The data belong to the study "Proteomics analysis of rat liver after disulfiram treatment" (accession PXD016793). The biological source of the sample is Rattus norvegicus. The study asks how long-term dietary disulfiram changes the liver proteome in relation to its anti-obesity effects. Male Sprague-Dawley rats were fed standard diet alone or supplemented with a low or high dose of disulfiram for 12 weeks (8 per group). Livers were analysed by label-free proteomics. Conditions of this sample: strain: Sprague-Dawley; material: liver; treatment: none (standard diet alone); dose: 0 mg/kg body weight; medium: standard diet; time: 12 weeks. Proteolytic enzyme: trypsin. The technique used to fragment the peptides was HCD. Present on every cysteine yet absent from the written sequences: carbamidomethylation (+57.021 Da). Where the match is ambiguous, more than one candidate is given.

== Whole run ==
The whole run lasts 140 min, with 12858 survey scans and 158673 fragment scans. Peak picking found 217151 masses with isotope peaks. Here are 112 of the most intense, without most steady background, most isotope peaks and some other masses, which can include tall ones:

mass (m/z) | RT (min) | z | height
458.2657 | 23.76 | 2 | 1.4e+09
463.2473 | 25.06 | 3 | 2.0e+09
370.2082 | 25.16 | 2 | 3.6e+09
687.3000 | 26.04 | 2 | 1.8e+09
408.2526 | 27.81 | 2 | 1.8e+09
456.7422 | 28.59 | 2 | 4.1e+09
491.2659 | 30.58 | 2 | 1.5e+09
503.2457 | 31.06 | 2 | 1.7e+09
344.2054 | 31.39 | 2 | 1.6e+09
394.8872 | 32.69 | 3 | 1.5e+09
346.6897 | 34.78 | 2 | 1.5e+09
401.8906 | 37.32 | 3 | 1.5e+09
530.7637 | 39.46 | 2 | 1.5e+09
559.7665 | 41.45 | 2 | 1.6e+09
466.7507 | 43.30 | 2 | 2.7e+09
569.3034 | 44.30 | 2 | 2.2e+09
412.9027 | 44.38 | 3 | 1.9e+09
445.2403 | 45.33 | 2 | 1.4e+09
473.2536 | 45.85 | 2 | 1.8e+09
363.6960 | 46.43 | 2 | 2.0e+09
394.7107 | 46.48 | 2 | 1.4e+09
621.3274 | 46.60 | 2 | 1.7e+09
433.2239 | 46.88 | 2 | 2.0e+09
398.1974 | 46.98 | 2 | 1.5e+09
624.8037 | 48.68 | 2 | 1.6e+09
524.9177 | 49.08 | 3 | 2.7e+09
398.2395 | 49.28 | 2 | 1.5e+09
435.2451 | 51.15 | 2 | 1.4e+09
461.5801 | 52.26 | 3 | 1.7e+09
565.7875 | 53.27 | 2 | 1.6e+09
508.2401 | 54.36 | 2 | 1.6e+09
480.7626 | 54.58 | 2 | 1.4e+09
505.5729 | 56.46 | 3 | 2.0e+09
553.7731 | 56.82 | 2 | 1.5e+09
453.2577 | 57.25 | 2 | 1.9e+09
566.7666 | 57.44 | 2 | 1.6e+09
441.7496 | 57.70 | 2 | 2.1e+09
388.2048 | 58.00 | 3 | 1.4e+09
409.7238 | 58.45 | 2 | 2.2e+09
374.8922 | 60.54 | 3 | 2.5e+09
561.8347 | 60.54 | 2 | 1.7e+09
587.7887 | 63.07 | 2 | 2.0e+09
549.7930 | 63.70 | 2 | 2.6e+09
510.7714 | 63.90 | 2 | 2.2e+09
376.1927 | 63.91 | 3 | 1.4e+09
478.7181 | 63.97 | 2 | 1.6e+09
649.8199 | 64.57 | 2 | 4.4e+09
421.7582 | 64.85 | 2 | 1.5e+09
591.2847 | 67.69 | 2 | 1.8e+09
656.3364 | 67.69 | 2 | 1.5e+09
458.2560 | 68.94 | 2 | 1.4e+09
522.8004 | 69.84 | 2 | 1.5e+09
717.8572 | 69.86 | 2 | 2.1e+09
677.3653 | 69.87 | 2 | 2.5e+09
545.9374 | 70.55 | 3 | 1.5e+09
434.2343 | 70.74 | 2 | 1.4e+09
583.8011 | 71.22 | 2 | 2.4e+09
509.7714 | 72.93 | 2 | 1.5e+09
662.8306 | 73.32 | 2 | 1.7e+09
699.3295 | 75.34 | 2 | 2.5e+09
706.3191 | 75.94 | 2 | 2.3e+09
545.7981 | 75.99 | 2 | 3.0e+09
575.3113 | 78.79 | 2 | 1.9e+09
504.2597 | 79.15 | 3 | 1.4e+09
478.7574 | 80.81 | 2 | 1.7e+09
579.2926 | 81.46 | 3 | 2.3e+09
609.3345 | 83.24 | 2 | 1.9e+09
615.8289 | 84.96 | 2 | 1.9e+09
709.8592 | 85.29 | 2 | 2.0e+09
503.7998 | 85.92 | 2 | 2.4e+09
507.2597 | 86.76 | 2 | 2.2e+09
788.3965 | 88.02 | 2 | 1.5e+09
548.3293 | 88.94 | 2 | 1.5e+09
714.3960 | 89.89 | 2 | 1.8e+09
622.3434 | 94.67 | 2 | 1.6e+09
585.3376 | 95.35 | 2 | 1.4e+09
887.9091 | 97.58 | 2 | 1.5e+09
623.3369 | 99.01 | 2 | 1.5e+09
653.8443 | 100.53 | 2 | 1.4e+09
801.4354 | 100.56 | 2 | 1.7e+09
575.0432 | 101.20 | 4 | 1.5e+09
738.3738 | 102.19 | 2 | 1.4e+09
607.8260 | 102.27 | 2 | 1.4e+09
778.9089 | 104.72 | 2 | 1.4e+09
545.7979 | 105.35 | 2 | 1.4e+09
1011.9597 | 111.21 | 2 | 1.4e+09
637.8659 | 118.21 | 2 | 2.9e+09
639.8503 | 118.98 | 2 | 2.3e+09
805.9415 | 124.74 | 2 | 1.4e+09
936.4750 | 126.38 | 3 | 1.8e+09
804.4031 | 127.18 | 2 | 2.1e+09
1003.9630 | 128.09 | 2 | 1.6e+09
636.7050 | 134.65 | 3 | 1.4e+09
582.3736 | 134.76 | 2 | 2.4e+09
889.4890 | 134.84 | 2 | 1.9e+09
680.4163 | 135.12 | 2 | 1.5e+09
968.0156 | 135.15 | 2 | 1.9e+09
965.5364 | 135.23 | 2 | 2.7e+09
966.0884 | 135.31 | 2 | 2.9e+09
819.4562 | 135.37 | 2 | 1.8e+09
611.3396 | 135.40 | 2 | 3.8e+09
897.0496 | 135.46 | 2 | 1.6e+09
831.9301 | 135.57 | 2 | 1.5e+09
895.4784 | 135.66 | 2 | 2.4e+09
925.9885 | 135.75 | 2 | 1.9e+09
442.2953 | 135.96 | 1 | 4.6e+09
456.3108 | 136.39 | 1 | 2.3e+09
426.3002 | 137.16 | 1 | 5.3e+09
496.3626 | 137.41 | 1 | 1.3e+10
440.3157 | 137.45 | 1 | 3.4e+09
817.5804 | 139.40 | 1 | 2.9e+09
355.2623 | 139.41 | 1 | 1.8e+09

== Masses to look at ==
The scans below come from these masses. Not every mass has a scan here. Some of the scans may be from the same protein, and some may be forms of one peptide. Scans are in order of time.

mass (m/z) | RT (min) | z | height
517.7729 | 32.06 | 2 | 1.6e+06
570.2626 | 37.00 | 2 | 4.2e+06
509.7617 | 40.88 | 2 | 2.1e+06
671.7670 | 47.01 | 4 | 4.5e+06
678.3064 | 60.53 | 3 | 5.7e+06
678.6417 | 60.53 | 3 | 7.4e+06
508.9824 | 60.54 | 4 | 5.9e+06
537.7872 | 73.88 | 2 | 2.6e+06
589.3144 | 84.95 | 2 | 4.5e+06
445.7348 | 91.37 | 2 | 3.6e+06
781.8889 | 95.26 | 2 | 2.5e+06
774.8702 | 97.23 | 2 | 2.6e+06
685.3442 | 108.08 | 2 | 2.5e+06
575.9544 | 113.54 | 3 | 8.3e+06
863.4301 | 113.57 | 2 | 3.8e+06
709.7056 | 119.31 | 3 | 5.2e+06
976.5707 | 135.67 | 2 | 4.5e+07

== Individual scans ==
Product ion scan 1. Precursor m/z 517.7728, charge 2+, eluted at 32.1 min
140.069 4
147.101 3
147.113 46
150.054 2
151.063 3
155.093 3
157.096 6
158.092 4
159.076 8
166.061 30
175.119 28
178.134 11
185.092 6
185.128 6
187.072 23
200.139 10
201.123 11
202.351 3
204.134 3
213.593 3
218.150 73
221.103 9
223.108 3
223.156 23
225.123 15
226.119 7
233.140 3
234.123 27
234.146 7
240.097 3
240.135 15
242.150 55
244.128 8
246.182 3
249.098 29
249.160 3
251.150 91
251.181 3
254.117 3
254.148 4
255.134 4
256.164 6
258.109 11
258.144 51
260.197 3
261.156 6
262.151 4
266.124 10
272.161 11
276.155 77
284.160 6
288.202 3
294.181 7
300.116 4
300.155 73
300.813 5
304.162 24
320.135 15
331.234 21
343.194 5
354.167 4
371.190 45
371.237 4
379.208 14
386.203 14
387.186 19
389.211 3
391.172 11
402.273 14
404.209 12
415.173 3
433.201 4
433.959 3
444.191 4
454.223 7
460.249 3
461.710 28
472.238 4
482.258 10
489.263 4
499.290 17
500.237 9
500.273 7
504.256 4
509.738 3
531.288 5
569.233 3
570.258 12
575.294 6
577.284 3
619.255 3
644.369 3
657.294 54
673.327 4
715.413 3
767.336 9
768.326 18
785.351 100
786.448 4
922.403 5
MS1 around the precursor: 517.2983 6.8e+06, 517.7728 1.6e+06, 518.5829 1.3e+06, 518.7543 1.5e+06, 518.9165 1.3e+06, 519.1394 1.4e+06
Match: [Gln->pyro-Glu]-QHAALAAQNK
Probability: 0.90
Protein: Actin-binding LIM protein 1 (Ablim1, A0A8I5Y6A1)
Marked peaks: 147.11 (y(1)) | 221.10 (a(2)) | 244.13 (y(2)-NH3) | 249.10 (b(2)) | 261.16 (y(2)) | 320.14 (b(3)) | 389.21 (y(3)) | 391.17 (b(4)) | 460.25 (y(4)) | 504.26 (b(5)) | 531.29 (y(5)) | 575.29 (b(6)) | 644.37 (y(6)) | 715.41 (y(7)) | 786.45 (y(8))

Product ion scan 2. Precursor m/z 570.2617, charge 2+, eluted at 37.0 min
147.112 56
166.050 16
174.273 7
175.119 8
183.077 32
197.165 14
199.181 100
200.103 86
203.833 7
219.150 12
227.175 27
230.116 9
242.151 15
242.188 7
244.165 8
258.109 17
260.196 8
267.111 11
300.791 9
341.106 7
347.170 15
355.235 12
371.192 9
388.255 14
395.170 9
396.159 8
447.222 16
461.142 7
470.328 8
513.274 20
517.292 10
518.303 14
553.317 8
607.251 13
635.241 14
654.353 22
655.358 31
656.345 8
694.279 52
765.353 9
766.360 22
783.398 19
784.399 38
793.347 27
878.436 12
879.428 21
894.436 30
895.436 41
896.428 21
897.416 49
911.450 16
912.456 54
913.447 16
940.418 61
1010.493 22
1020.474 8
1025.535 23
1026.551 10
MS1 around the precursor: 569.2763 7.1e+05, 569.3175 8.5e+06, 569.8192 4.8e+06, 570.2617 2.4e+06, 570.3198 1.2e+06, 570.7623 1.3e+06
Match: AQFVSCGQDK
Probability: 0.99
Protein: Echinoderm microtubule-associated protein-like 2 (Eml2, Q6P6T4)
Marked peaks: 147.11 (y(1)) | 183.08 (b(2)-NH3) | 200.10 (b(2)) | 347.17 (b(3)) | 447.22 (y(4)) | 461.14 (internal-CGQD) | 607.25 (y(5)) | 694.28 (y(6)) | 793.35 (y(7)) | 940.42 (y(8))

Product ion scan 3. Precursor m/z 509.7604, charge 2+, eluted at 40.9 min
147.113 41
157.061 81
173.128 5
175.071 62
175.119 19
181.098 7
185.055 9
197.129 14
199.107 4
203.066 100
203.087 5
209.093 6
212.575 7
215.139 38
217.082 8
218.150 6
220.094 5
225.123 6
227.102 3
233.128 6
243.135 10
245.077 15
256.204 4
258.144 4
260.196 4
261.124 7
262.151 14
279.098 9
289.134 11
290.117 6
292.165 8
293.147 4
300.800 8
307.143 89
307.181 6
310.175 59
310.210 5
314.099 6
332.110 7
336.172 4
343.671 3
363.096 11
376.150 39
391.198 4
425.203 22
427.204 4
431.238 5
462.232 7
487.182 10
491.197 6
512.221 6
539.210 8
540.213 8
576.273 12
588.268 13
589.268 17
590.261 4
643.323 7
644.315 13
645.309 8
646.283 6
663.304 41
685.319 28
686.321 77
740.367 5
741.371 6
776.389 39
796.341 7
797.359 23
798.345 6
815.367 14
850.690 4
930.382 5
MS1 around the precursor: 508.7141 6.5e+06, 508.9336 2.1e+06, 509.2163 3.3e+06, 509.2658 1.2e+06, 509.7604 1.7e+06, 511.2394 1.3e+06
Match: EILSNAESR
Probability: 0.99
Protein: DnaJ homolog subfamily C member 12 (Dnajc12, Q925T0)
Marked peaks: 175.12 (y(1)) | 215.14 (a(2)) | 225.12 (b(2)-H2O) | 243.14 (b(2)) | 262.15 (y(2)) | 391.20 (y(3)) | 462.23 (y(4)) | 576.27 (y(5)) | 646.28 (y(6)-NH3) | 663.30 (y(6)) | 776.39 (y(7))
Another precursor seems to contribute: SDEPYDYK (2+, m/z 508.71): 147.11 (y(1)) | 203.07 (b(2)) | 310.18 (y(2)) | 332.11 (b(3)) | 425.20 (y(3)) | 588.27 (y(4)) | 685.32 (y(5))

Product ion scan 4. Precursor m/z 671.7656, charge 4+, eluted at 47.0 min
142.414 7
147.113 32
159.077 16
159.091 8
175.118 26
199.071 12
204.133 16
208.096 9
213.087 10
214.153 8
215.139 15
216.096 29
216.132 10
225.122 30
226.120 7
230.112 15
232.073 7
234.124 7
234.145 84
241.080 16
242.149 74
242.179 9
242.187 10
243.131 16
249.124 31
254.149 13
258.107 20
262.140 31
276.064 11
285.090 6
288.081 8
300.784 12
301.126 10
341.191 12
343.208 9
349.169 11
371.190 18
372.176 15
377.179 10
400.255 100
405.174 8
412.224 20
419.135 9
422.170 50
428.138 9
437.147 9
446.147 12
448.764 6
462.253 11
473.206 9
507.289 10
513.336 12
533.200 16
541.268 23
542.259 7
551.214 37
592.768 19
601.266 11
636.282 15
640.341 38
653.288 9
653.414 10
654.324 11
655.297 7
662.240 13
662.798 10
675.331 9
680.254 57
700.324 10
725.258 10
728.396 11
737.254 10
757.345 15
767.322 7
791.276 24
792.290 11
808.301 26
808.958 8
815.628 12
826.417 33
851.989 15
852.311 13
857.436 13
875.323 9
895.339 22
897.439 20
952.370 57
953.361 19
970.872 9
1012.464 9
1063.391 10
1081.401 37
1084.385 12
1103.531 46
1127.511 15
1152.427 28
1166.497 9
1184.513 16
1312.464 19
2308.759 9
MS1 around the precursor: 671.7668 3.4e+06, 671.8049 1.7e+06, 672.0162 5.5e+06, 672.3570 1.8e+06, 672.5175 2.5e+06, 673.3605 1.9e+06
Match: IQEFCEQHYHCAEGSQEECDK
Probability: 0.99
Protein: Tyrosine aminotransferase (Tat, P04694)
Marked peaks: 147.11 (y(1)) | 214.15 (a(2)) | 225.12 (b(2)-NH3) | 242.15 (b(2)) | 258.11 (internal-AEG) | 262.14 (y(2)) | 371.19 (b(3)) | 405.17 (internal-QEF) | 419.14 (internal-EFC-H2O) | 422.17 (y(3)) | 437.15 (internal-EFC) | 533.20 (y(4)-H2O) | 551.21 (y(4)) | 662.24 (y(5)-H2O) | 680.25 (y(5)) | 725.26 (y(12)++) | 791.28 (y(6)-NH3) | 808.30 (y(6)) | 875.32 (y(14)++) | 895.34 (y(7)) | 952.37 (y(8)) | 1063.39 (y(9)-H2O) | 1081.40 (y(9)) | 1152.43 (y(10)) | 1312.46 (y(11))

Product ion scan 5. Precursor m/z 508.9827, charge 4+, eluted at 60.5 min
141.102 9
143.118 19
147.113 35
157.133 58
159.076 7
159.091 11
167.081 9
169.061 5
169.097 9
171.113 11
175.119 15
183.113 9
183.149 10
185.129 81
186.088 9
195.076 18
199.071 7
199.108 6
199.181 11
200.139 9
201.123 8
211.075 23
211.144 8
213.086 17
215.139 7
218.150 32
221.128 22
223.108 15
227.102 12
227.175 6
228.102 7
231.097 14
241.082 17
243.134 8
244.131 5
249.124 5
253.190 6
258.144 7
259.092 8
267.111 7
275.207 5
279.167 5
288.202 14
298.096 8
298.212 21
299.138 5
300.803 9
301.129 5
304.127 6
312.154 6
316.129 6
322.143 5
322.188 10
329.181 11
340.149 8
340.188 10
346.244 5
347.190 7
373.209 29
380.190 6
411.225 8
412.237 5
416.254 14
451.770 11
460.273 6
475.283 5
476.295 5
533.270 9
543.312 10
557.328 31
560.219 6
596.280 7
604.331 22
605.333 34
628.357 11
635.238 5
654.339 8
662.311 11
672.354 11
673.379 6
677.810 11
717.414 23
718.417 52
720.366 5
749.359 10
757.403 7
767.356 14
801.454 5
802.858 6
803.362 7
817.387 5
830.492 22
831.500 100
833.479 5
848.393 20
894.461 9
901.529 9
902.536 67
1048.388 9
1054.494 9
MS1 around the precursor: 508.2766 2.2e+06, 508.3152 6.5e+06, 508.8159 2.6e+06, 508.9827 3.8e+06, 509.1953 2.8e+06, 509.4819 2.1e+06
Match: EEVASYYHCHEAPLEAK
Probability: 0.99
Protein: Tyrosine aminotransferase (Tat, P04694)
Marked peaks: 147.11 (y(1)) | 200.14 (y(2)-H2O) | 201.12 (y(2)-NH3) | 218.15 (y(2)) | 231.10 (a(2)) | 241.08 (b(2)-H2O) | 259.09 (b(2)) | 279.17 (y(5)++) | 329.18 (y(3)-H2O) | 340.15 (b(3)-H2O) | 347.19 (y(3)) | 460.27 (y(4)) | 557.33 (y(5)) | 596.28 (y(10)++) | 628.36 (y(6)) | 677.81 (y(11)++) | 757.40 (y(7)) | 802.86 (y(13)++) | 803.36 (y(13)++ 13C) | 894.46 (y(8)) | 1054.49 (y(9))
Another precursor seems to contribute: IALLEEAKK (2+, m/z 507.81): 185.13 (b(2)) | 275.21 (y(2)) | 298.21 (b(3)) | 346.24 (y(3)) | 475.28 (y(4)) | 604.33 (y(5)) | 717.41 (y(6)) | 830.49 (y(7)) | 901.53 (y(8))

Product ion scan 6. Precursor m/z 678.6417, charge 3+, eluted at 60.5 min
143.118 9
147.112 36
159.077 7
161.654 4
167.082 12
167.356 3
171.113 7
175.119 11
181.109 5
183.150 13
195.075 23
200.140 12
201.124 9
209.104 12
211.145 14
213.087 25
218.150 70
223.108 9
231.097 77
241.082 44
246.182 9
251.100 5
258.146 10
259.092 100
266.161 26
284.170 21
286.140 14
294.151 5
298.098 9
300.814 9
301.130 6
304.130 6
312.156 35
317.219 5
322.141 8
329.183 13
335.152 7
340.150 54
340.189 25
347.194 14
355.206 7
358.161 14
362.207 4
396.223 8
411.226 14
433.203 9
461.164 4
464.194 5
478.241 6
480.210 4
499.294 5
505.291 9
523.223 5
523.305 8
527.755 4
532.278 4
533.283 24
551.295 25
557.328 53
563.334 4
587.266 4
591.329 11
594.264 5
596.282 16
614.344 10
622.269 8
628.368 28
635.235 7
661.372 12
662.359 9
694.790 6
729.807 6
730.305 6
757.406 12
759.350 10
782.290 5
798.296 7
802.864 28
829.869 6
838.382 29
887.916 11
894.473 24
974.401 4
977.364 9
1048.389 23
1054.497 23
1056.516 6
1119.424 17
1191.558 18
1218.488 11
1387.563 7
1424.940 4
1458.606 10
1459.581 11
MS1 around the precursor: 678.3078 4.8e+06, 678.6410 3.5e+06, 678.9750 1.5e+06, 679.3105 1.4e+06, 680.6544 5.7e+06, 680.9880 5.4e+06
Match: EEVASYYHCHEAPLEAK as its M+1 isotope
Probability: 0.99
Protein: Tyrosine aminotransferase (Tat, P04694)
Marked peaks: 143.12 (internal-VA-CO) | 147.11 (y(1)) | 159.08 (internal-AS) | 171.11 (internal-VA) | 183.15 (internal-PL-CO) | 200.14 (y(2)-H2O) | 201.12 (y(2)-NH3) | 211.15 (internal-PL) | 218.15 (y(2)) | 223.11 (internal-SY-CO) | 231.10 (a(2)) | 241.08 (b(2)-H2O) | 251.10 (internal-SY) | 258.15 (internal-VAS) | 259.09 (b(2)) | 298.10 (internal-HC) | 301.13 (internal-YH) | 304.13 (internal-ASY-H2O) | 322.14 (internal-ASY) | 329.18 (y(3)-H2O) | 340.15 (b(3)-H2O) | 340.19 (internal-PLE) | 347.19 (y(3)) | 358.16 (b(3)) | 411.23 (internal-EAPL) | 461.16 (internal-YHC) | 464.19 (internal-YYH) | 527.76 (y(9)++) | 557.33 (y(5)) | 596.28 (y(10)++) | 628.37 (y(6)) | 757.41 (y(7)) | 759.35 (y(12)++) | 802.86 (y(13)++) | 829.87 (y(14)-NH3++) | 838.38 (y(14)++) | 887.92 (y(15)++) | 894.47 (y(8)) | 1054.50 (y(9)) | 1191.56 (y(10))

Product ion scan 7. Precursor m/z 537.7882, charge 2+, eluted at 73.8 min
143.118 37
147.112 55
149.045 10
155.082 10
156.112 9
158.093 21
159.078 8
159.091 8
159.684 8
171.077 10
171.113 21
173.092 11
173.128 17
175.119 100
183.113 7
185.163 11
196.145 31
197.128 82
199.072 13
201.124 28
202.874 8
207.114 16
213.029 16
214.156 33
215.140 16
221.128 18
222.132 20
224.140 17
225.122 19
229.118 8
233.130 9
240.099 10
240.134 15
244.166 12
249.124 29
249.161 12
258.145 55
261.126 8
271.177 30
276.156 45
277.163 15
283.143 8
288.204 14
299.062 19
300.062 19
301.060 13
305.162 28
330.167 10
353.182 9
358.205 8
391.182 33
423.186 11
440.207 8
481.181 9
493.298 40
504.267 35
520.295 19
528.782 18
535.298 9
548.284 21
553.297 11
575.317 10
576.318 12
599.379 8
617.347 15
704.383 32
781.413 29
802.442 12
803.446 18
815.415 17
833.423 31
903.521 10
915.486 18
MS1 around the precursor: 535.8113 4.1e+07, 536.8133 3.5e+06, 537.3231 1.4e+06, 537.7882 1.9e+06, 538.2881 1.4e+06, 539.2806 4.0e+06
Match: QLESLIDEK
Probability: 0.99
Protein: Tyrosine aminotransferase (Tat, P04694)
Marked peaks: 147.11 (y(1)) | 214.16 (a(2)) | 224.14 (b(2)-H2O) | 225.12 (b(2)-NH3) | 258.15 (y(2)-H2O) | 276.16 (y(2)) | 330.17 (internal-LES) | 353.18 (b(3)-H2O) | 391.18 (y(3)) | 440.21 (b(4)-H2O) | 504.27 (y(4)) | 528.78 (parent-H2O++) | 553.30 (b(5)-H2O) | 617.35 (y(5)) | 704.38 (y(6)) | 781.41 (b(7)-H2O) | 815.42 (y(7)-H2O) | 833.42 (y(7))

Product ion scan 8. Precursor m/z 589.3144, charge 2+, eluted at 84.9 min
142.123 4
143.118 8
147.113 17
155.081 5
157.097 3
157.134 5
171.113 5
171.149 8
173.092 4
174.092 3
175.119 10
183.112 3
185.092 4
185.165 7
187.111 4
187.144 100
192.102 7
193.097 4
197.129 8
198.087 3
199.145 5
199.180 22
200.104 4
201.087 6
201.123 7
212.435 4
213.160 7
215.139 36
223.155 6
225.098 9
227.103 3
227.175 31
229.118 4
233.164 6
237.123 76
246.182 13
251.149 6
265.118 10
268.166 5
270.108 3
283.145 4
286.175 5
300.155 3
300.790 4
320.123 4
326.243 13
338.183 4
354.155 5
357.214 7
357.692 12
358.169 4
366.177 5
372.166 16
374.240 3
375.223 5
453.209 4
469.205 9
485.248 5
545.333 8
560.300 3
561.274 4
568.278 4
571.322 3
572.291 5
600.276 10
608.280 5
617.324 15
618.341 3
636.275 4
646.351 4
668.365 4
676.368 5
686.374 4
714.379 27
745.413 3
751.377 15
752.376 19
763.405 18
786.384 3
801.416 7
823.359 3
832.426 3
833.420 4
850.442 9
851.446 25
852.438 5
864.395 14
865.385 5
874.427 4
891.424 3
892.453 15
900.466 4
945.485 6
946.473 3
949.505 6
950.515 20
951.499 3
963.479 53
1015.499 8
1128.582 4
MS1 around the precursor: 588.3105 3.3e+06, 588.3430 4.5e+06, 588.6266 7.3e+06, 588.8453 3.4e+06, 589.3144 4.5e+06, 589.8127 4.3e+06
Match: TLAESMGIEVK
Probability: 0.90
Protein: Tyrosine aminotransferase (Tat, P04694)
Marked peaks: 147.11 (y(1)) | 187.14 (a(2)) | 197.13 (b(2)-H2O) | 215.14 (b(2)) | 246.18 (y(2)) | 268.17 (b(3)-H2O) | 286.18 (b(3)) | 300.16 (internal-GIE) | 357.21 (y(3)-H2O) | 375.22 (y(3)) | 545.33 (y(5)) | 676.37 (y(6)) | 763.41 (y(7)) | 874.43 (y(8)-H2O) | 892.45 (y(8)) | 963.48 (y(9))

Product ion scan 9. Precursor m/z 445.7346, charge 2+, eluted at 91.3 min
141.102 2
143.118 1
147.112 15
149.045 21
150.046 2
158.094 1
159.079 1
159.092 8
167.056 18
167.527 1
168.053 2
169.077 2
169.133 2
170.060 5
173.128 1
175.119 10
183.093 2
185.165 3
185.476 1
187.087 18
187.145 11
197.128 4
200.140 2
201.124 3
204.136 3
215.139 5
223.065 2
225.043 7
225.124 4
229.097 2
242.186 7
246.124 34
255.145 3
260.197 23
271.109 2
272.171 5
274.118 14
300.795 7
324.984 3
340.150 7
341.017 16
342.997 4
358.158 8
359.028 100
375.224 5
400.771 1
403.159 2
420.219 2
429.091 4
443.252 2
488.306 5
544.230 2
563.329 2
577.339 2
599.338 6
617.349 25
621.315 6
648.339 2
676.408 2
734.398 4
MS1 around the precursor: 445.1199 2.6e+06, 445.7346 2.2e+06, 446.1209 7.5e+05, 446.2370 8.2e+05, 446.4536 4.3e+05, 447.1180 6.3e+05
Match: SWEIDLK
Probability: 0.99
Protein: Tyrosine aminotransferase (Tat, P04694)
Marked peaks: 147.11 (y(1)) | 159.09 (imm. W) | 242.19 (y(2)-H2O) | 246.12 (a(2)) | 260.20 (y(2)) | 274.12 (b(2)) | 340.15 (internal-EID-H2O) | 358.16 (internal-EID) | 375.22 (y(3)) | 403.16 (b(3)) | 488.31 (y(4)) | 599.34 (y(5)-H2O) | 617.35 (y(5))

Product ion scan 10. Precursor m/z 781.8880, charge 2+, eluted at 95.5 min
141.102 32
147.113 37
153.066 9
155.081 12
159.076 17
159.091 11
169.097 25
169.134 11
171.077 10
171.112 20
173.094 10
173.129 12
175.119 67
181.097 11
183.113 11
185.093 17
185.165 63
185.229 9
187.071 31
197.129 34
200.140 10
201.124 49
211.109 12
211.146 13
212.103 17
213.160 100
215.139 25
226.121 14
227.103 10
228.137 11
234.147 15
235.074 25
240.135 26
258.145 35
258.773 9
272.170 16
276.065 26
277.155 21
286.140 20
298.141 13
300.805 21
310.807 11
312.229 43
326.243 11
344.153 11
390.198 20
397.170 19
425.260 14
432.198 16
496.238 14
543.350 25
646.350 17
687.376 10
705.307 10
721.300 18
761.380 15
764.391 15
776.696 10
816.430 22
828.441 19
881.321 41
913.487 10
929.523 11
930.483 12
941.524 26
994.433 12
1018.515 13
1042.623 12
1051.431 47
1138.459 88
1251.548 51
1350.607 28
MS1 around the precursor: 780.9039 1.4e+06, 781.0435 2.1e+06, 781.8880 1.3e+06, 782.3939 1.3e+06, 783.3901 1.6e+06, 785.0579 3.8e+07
Match: VIVLSGLCSSDCPR
Probability: 0.99
Protein: T-cell immunomodulatory protein (Itfg1, Q8R4E1)
Marked peaks: 175.12 (y(1)) | 185.17 (a(2)) | 213.16 (b(2)) | 240.14 (internal-LSG-H2O) | 258.15 (internal-LSG) | 272.17 (y(2)) | 312.23 (b(3)) | 326.24 (internal-IVL) | 432.20 (y(3)) | 721.30 (y(6)) | 881.32 (y(7)) | 929.52 (b(9)) | 1051.43 (y(9)) | 1138.46 (y(10)) | 1251.55 (y(11)) | 1350.61 (y(12))

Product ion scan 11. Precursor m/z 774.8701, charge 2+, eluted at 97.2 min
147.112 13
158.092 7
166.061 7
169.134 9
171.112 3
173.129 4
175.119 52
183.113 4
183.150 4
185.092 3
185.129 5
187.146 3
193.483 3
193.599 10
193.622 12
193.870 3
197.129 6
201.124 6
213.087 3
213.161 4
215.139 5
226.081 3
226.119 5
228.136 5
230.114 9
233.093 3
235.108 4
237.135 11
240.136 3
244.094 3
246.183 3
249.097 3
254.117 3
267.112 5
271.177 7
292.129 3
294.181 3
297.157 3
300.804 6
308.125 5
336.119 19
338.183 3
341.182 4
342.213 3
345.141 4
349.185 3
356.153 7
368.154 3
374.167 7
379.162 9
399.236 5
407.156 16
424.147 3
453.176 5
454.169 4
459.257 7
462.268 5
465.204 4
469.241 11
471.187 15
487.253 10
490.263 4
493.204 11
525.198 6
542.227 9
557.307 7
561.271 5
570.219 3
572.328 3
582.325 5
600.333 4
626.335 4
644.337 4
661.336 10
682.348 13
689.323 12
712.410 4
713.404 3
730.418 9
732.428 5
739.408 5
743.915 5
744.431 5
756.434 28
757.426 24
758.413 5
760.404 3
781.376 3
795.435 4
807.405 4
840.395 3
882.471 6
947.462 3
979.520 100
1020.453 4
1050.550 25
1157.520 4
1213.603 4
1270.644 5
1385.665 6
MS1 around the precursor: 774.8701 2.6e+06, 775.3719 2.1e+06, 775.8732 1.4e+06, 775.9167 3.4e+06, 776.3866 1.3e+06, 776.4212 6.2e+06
Match: YN[Deamidated]GYAPSIGYLSSR
Probability: 0.99
Protein: Tyrosine aminotransferase (Tat, P04694)
Marked peaks: 158.09 (y(1)-NH3) | 175.12 (y(1)) | 292.13 (internal-GYA) | 308.13 (a(3)) | 336.12 (b(3)) | 349.19 (y(3)) | 407.16 (internal-N[Deamidated]GYA) | 462.27 (y(4)) | 490.26 (y(9)++) | 542.23 (a(5)) | 570.22 (b(5)) | 682.35 (y(6)) | 795.44 (y(7)) | 882.47 (y(8)) | 979.52 (y(9)) | 1050.55 (y(10)) | 1213.60 (y(11)) | 1270.64 (y(12)) | 1385.67 (y(13))

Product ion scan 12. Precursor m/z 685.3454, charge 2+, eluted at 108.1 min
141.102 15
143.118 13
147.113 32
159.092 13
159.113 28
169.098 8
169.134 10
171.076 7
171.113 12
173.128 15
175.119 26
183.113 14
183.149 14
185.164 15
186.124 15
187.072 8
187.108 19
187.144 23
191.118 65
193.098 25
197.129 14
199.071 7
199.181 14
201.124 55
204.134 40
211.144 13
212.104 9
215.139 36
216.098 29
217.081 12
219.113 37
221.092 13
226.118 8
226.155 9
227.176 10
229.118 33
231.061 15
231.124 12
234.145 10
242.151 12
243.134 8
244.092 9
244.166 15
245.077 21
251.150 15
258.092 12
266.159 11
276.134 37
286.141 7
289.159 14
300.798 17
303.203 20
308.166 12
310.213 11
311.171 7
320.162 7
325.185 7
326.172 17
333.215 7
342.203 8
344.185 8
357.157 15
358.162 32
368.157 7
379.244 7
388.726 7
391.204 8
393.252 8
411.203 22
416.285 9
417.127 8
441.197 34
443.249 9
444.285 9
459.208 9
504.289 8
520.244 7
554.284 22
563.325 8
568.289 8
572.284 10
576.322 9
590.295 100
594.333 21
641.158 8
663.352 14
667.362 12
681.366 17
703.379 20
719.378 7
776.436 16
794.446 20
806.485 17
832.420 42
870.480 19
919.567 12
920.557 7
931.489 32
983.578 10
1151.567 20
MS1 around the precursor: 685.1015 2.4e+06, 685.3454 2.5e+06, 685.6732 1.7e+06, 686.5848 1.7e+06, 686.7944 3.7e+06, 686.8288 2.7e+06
Match: AFGYVEIPCVSK
Probability: 0.99
Protein: Phosphopantothenoylcysteine decarboxylase (Ppcdc, A0A8I6A6H7)
Marked peaks: 147.11 (y(1)) | 191.12 (a(2)) | 219.11 (b(2)) | 234.15 (y(2)) | 276.13 (b(3)) | 320.16 (internal-GYV) | 333.22 (y(3)) | 342.20 (internal-VEI) | 357.16 (internal-PCV) | 368.16 (internal-FGY) | 572.28 (y(5)-H2O) | 590.30 (y(5)) | 703.38 (y(6)) | 832.42 (y(7)) | 931.49 (y(8)) | 1151.57 (y(10))

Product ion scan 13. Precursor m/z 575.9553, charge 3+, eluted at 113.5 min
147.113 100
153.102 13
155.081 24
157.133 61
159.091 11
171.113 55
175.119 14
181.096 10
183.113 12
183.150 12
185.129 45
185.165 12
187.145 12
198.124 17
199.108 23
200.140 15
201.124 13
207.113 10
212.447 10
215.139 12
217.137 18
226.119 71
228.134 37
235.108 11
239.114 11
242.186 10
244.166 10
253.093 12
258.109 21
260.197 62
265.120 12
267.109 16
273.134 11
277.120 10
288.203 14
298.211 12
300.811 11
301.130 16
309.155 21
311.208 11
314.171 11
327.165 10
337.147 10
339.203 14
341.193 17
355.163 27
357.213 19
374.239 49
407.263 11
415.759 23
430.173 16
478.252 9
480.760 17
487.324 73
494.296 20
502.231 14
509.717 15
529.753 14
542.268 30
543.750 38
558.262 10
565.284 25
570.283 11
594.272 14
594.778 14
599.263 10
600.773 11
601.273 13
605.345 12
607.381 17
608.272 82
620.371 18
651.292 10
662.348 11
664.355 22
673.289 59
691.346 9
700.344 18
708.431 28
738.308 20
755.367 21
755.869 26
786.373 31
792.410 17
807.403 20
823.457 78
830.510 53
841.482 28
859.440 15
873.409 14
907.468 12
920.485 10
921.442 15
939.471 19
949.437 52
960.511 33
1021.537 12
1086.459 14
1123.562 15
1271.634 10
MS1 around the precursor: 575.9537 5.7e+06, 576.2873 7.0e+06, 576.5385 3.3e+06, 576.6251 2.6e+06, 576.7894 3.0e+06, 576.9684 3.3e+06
Match: TPQEFYHDTLSFLK
Probability: 0.99
Protein: Tyrosine aminotransferase (Tat, P04694)
Marked peaks: 147.11 (y(1)) | 171.11 (a(2)) | 181.10 (b(2)-H2O) | 199.11 (b(2)) | 242.19 (y(2)-H2O) | 260.20 (y(2)) | 309.16 (b(3)-H2O) | 327.17 (b(3)) | 337.15 (internal-PQE-H2O) | 355.16 (internal-PQE) | 407.26 (y(3)) | 480.76 (y(8)++) | 494.30 (y(4)) | 502.23 (internal-PQEF) | 509.72 (b(8)++) | 542.27 (y(13)+++) | 570.28 (parent-NH3+++) | 607.38 (y(5)) | 608.27 (b(10)-NH3++) | 651.29 (b(11)-H2O++) | 691.35 (y(11)-H2O++) | 700.34 (y(11)++) | 708.43 (y(6)) | 755.37 (y(12)-H2O++) | 755.87 (y(12)-NH3++) | 823.46 (y(7)) | 960.51 (y(8)) | 1123.56 (y(9))

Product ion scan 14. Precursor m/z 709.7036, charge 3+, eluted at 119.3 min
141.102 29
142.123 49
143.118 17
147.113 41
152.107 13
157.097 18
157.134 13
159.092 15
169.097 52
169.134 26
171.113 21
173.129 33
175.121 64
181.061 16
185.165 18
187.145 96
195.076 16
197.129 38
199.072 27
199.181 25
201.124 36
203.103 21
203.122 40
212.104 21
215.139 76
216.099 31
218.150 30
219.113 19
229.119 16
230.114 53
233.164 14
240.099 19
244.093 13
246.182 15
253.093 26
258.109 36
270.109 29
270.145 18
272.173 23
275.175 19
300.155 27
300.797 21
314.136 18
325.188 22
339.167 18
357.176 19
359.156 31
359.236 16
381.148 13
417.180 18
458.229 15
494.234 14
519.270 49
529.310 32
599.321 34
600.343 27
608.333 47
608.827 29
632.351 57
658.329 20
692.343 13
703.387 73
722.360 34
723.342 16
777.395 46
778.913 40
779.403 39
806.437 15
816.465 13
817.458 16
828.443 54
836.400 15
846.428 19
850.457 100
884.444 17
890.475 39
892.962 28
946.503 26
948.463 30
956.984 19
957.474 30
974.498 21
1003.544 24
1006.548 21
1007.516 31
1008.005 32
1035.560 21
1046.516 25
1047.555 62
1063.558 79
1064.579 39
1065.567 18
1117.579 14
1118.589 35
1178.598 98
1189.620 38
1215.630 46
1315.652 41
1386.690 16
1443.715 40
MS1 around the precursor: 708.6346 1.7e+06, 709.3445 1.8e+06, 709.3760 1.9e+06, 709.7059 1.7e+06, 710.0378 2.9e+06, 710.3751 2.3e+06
Match: ITQEVLGAHDGGVFALCALR
Probability: 0.99
Protein: Echinoderm microtubule-associated protein-like 2 (Eml2, Q6P6T4)
Marked peaks: 175.12 (y(1)) | 187.15 (a(2)) | 197.13 (b(2)-H2O) | 215.14 (b(2)) | 325.19 (b(3)-H2O) | 339.17 (internal-QEV-H2O) | 357.18 (internal-QEV) | 359.16 (internal-TQE) | 359.24 (y(3)) | 381.15 (internal-GAHD) | 519.27 (y(4)) | 632.35 (y(5)) | 658.33 (y(12)++) | 703.39 (y(6)) | 722.36 (y(14)++) | 778.91 (y(15)++) | 828.44 (y(16)++) | 850.46 (y(7)) | 884.44 (y(17)-NH3++) | 892.96 (y(17)++) | 948.46 (y(18)-NH3++) | 956.98 (y(18)++) | 1006.55 (y(9)) | 1007.52 (y(19)++) | 1046.52 (b(10)-H2O) | 1063.56 (y(10)) | 1178.60 (b(12)) | 1315.65 (y(12)) | 1386.69 (y(13)) | 1443.72 (y(14))

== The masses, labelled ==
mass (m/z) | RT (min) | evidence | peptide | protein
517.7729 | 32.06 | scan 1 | [Gln->pyro-Glu]-QHAALAAQNK | Ablim1
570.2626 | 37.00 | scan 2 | AQFVSCGQDK | Eml2
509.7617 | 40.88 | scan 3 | EILSNAESR | Dnajc12
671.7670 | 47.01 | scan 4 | IQEFCEQHYHCAEGSQEECDK | Tat
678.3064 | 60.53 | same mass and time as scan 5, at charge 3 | EEVASYYHCHEAPLEAK | Tat
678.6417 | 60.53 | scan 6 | EEVASYYHCHEAPLEAK as its M+1 isotope | Tat
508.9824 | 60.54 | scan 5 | EEVASYYHCHEAPLEAK | Tat
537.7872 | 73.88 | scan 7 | QLESLIDEK | Tat
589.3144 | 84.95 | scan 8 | TLAESMGIEVK | Tat
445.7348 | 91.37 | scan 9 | SWEIDLK | Tat
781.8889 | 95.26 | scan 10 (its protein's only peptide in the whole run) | VIVLSGLCSSDCPR | Itfg1 (rests on one peptide)
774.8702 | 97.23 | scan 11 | YN[Deamidated]GYAPSIGYLSSR | Tat
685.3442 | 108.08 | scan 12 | AFGYVEIPCVSK | Ppcdc
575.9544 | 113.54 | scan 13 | TPQEFYHDTLSFLK | Tat
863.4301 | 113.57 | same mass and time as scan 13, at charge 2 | TPQEFYHDTLSFLK | Tat
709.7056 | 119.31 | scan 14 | ITQEVLGAHDGGVFALCALR | Eml2
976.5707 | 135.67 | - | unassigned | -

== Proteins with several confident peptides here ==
- Scans 2 and 14: 2 peptides of Echinoderm microtubule-associated protein-like 2 (Eml2, Q6P6T4). These scans cover residues 285-304 and 390-399 of its 649 residues.
- Scans 4, 5, 6, 7, 8, 9, 11 and 13: 7 peptides of Tyrosine aminotransferase (Tat, P04694). These scans cover residues 106-136, 174-184, 193-208, 334-347 and 434-454 of its 454 residues.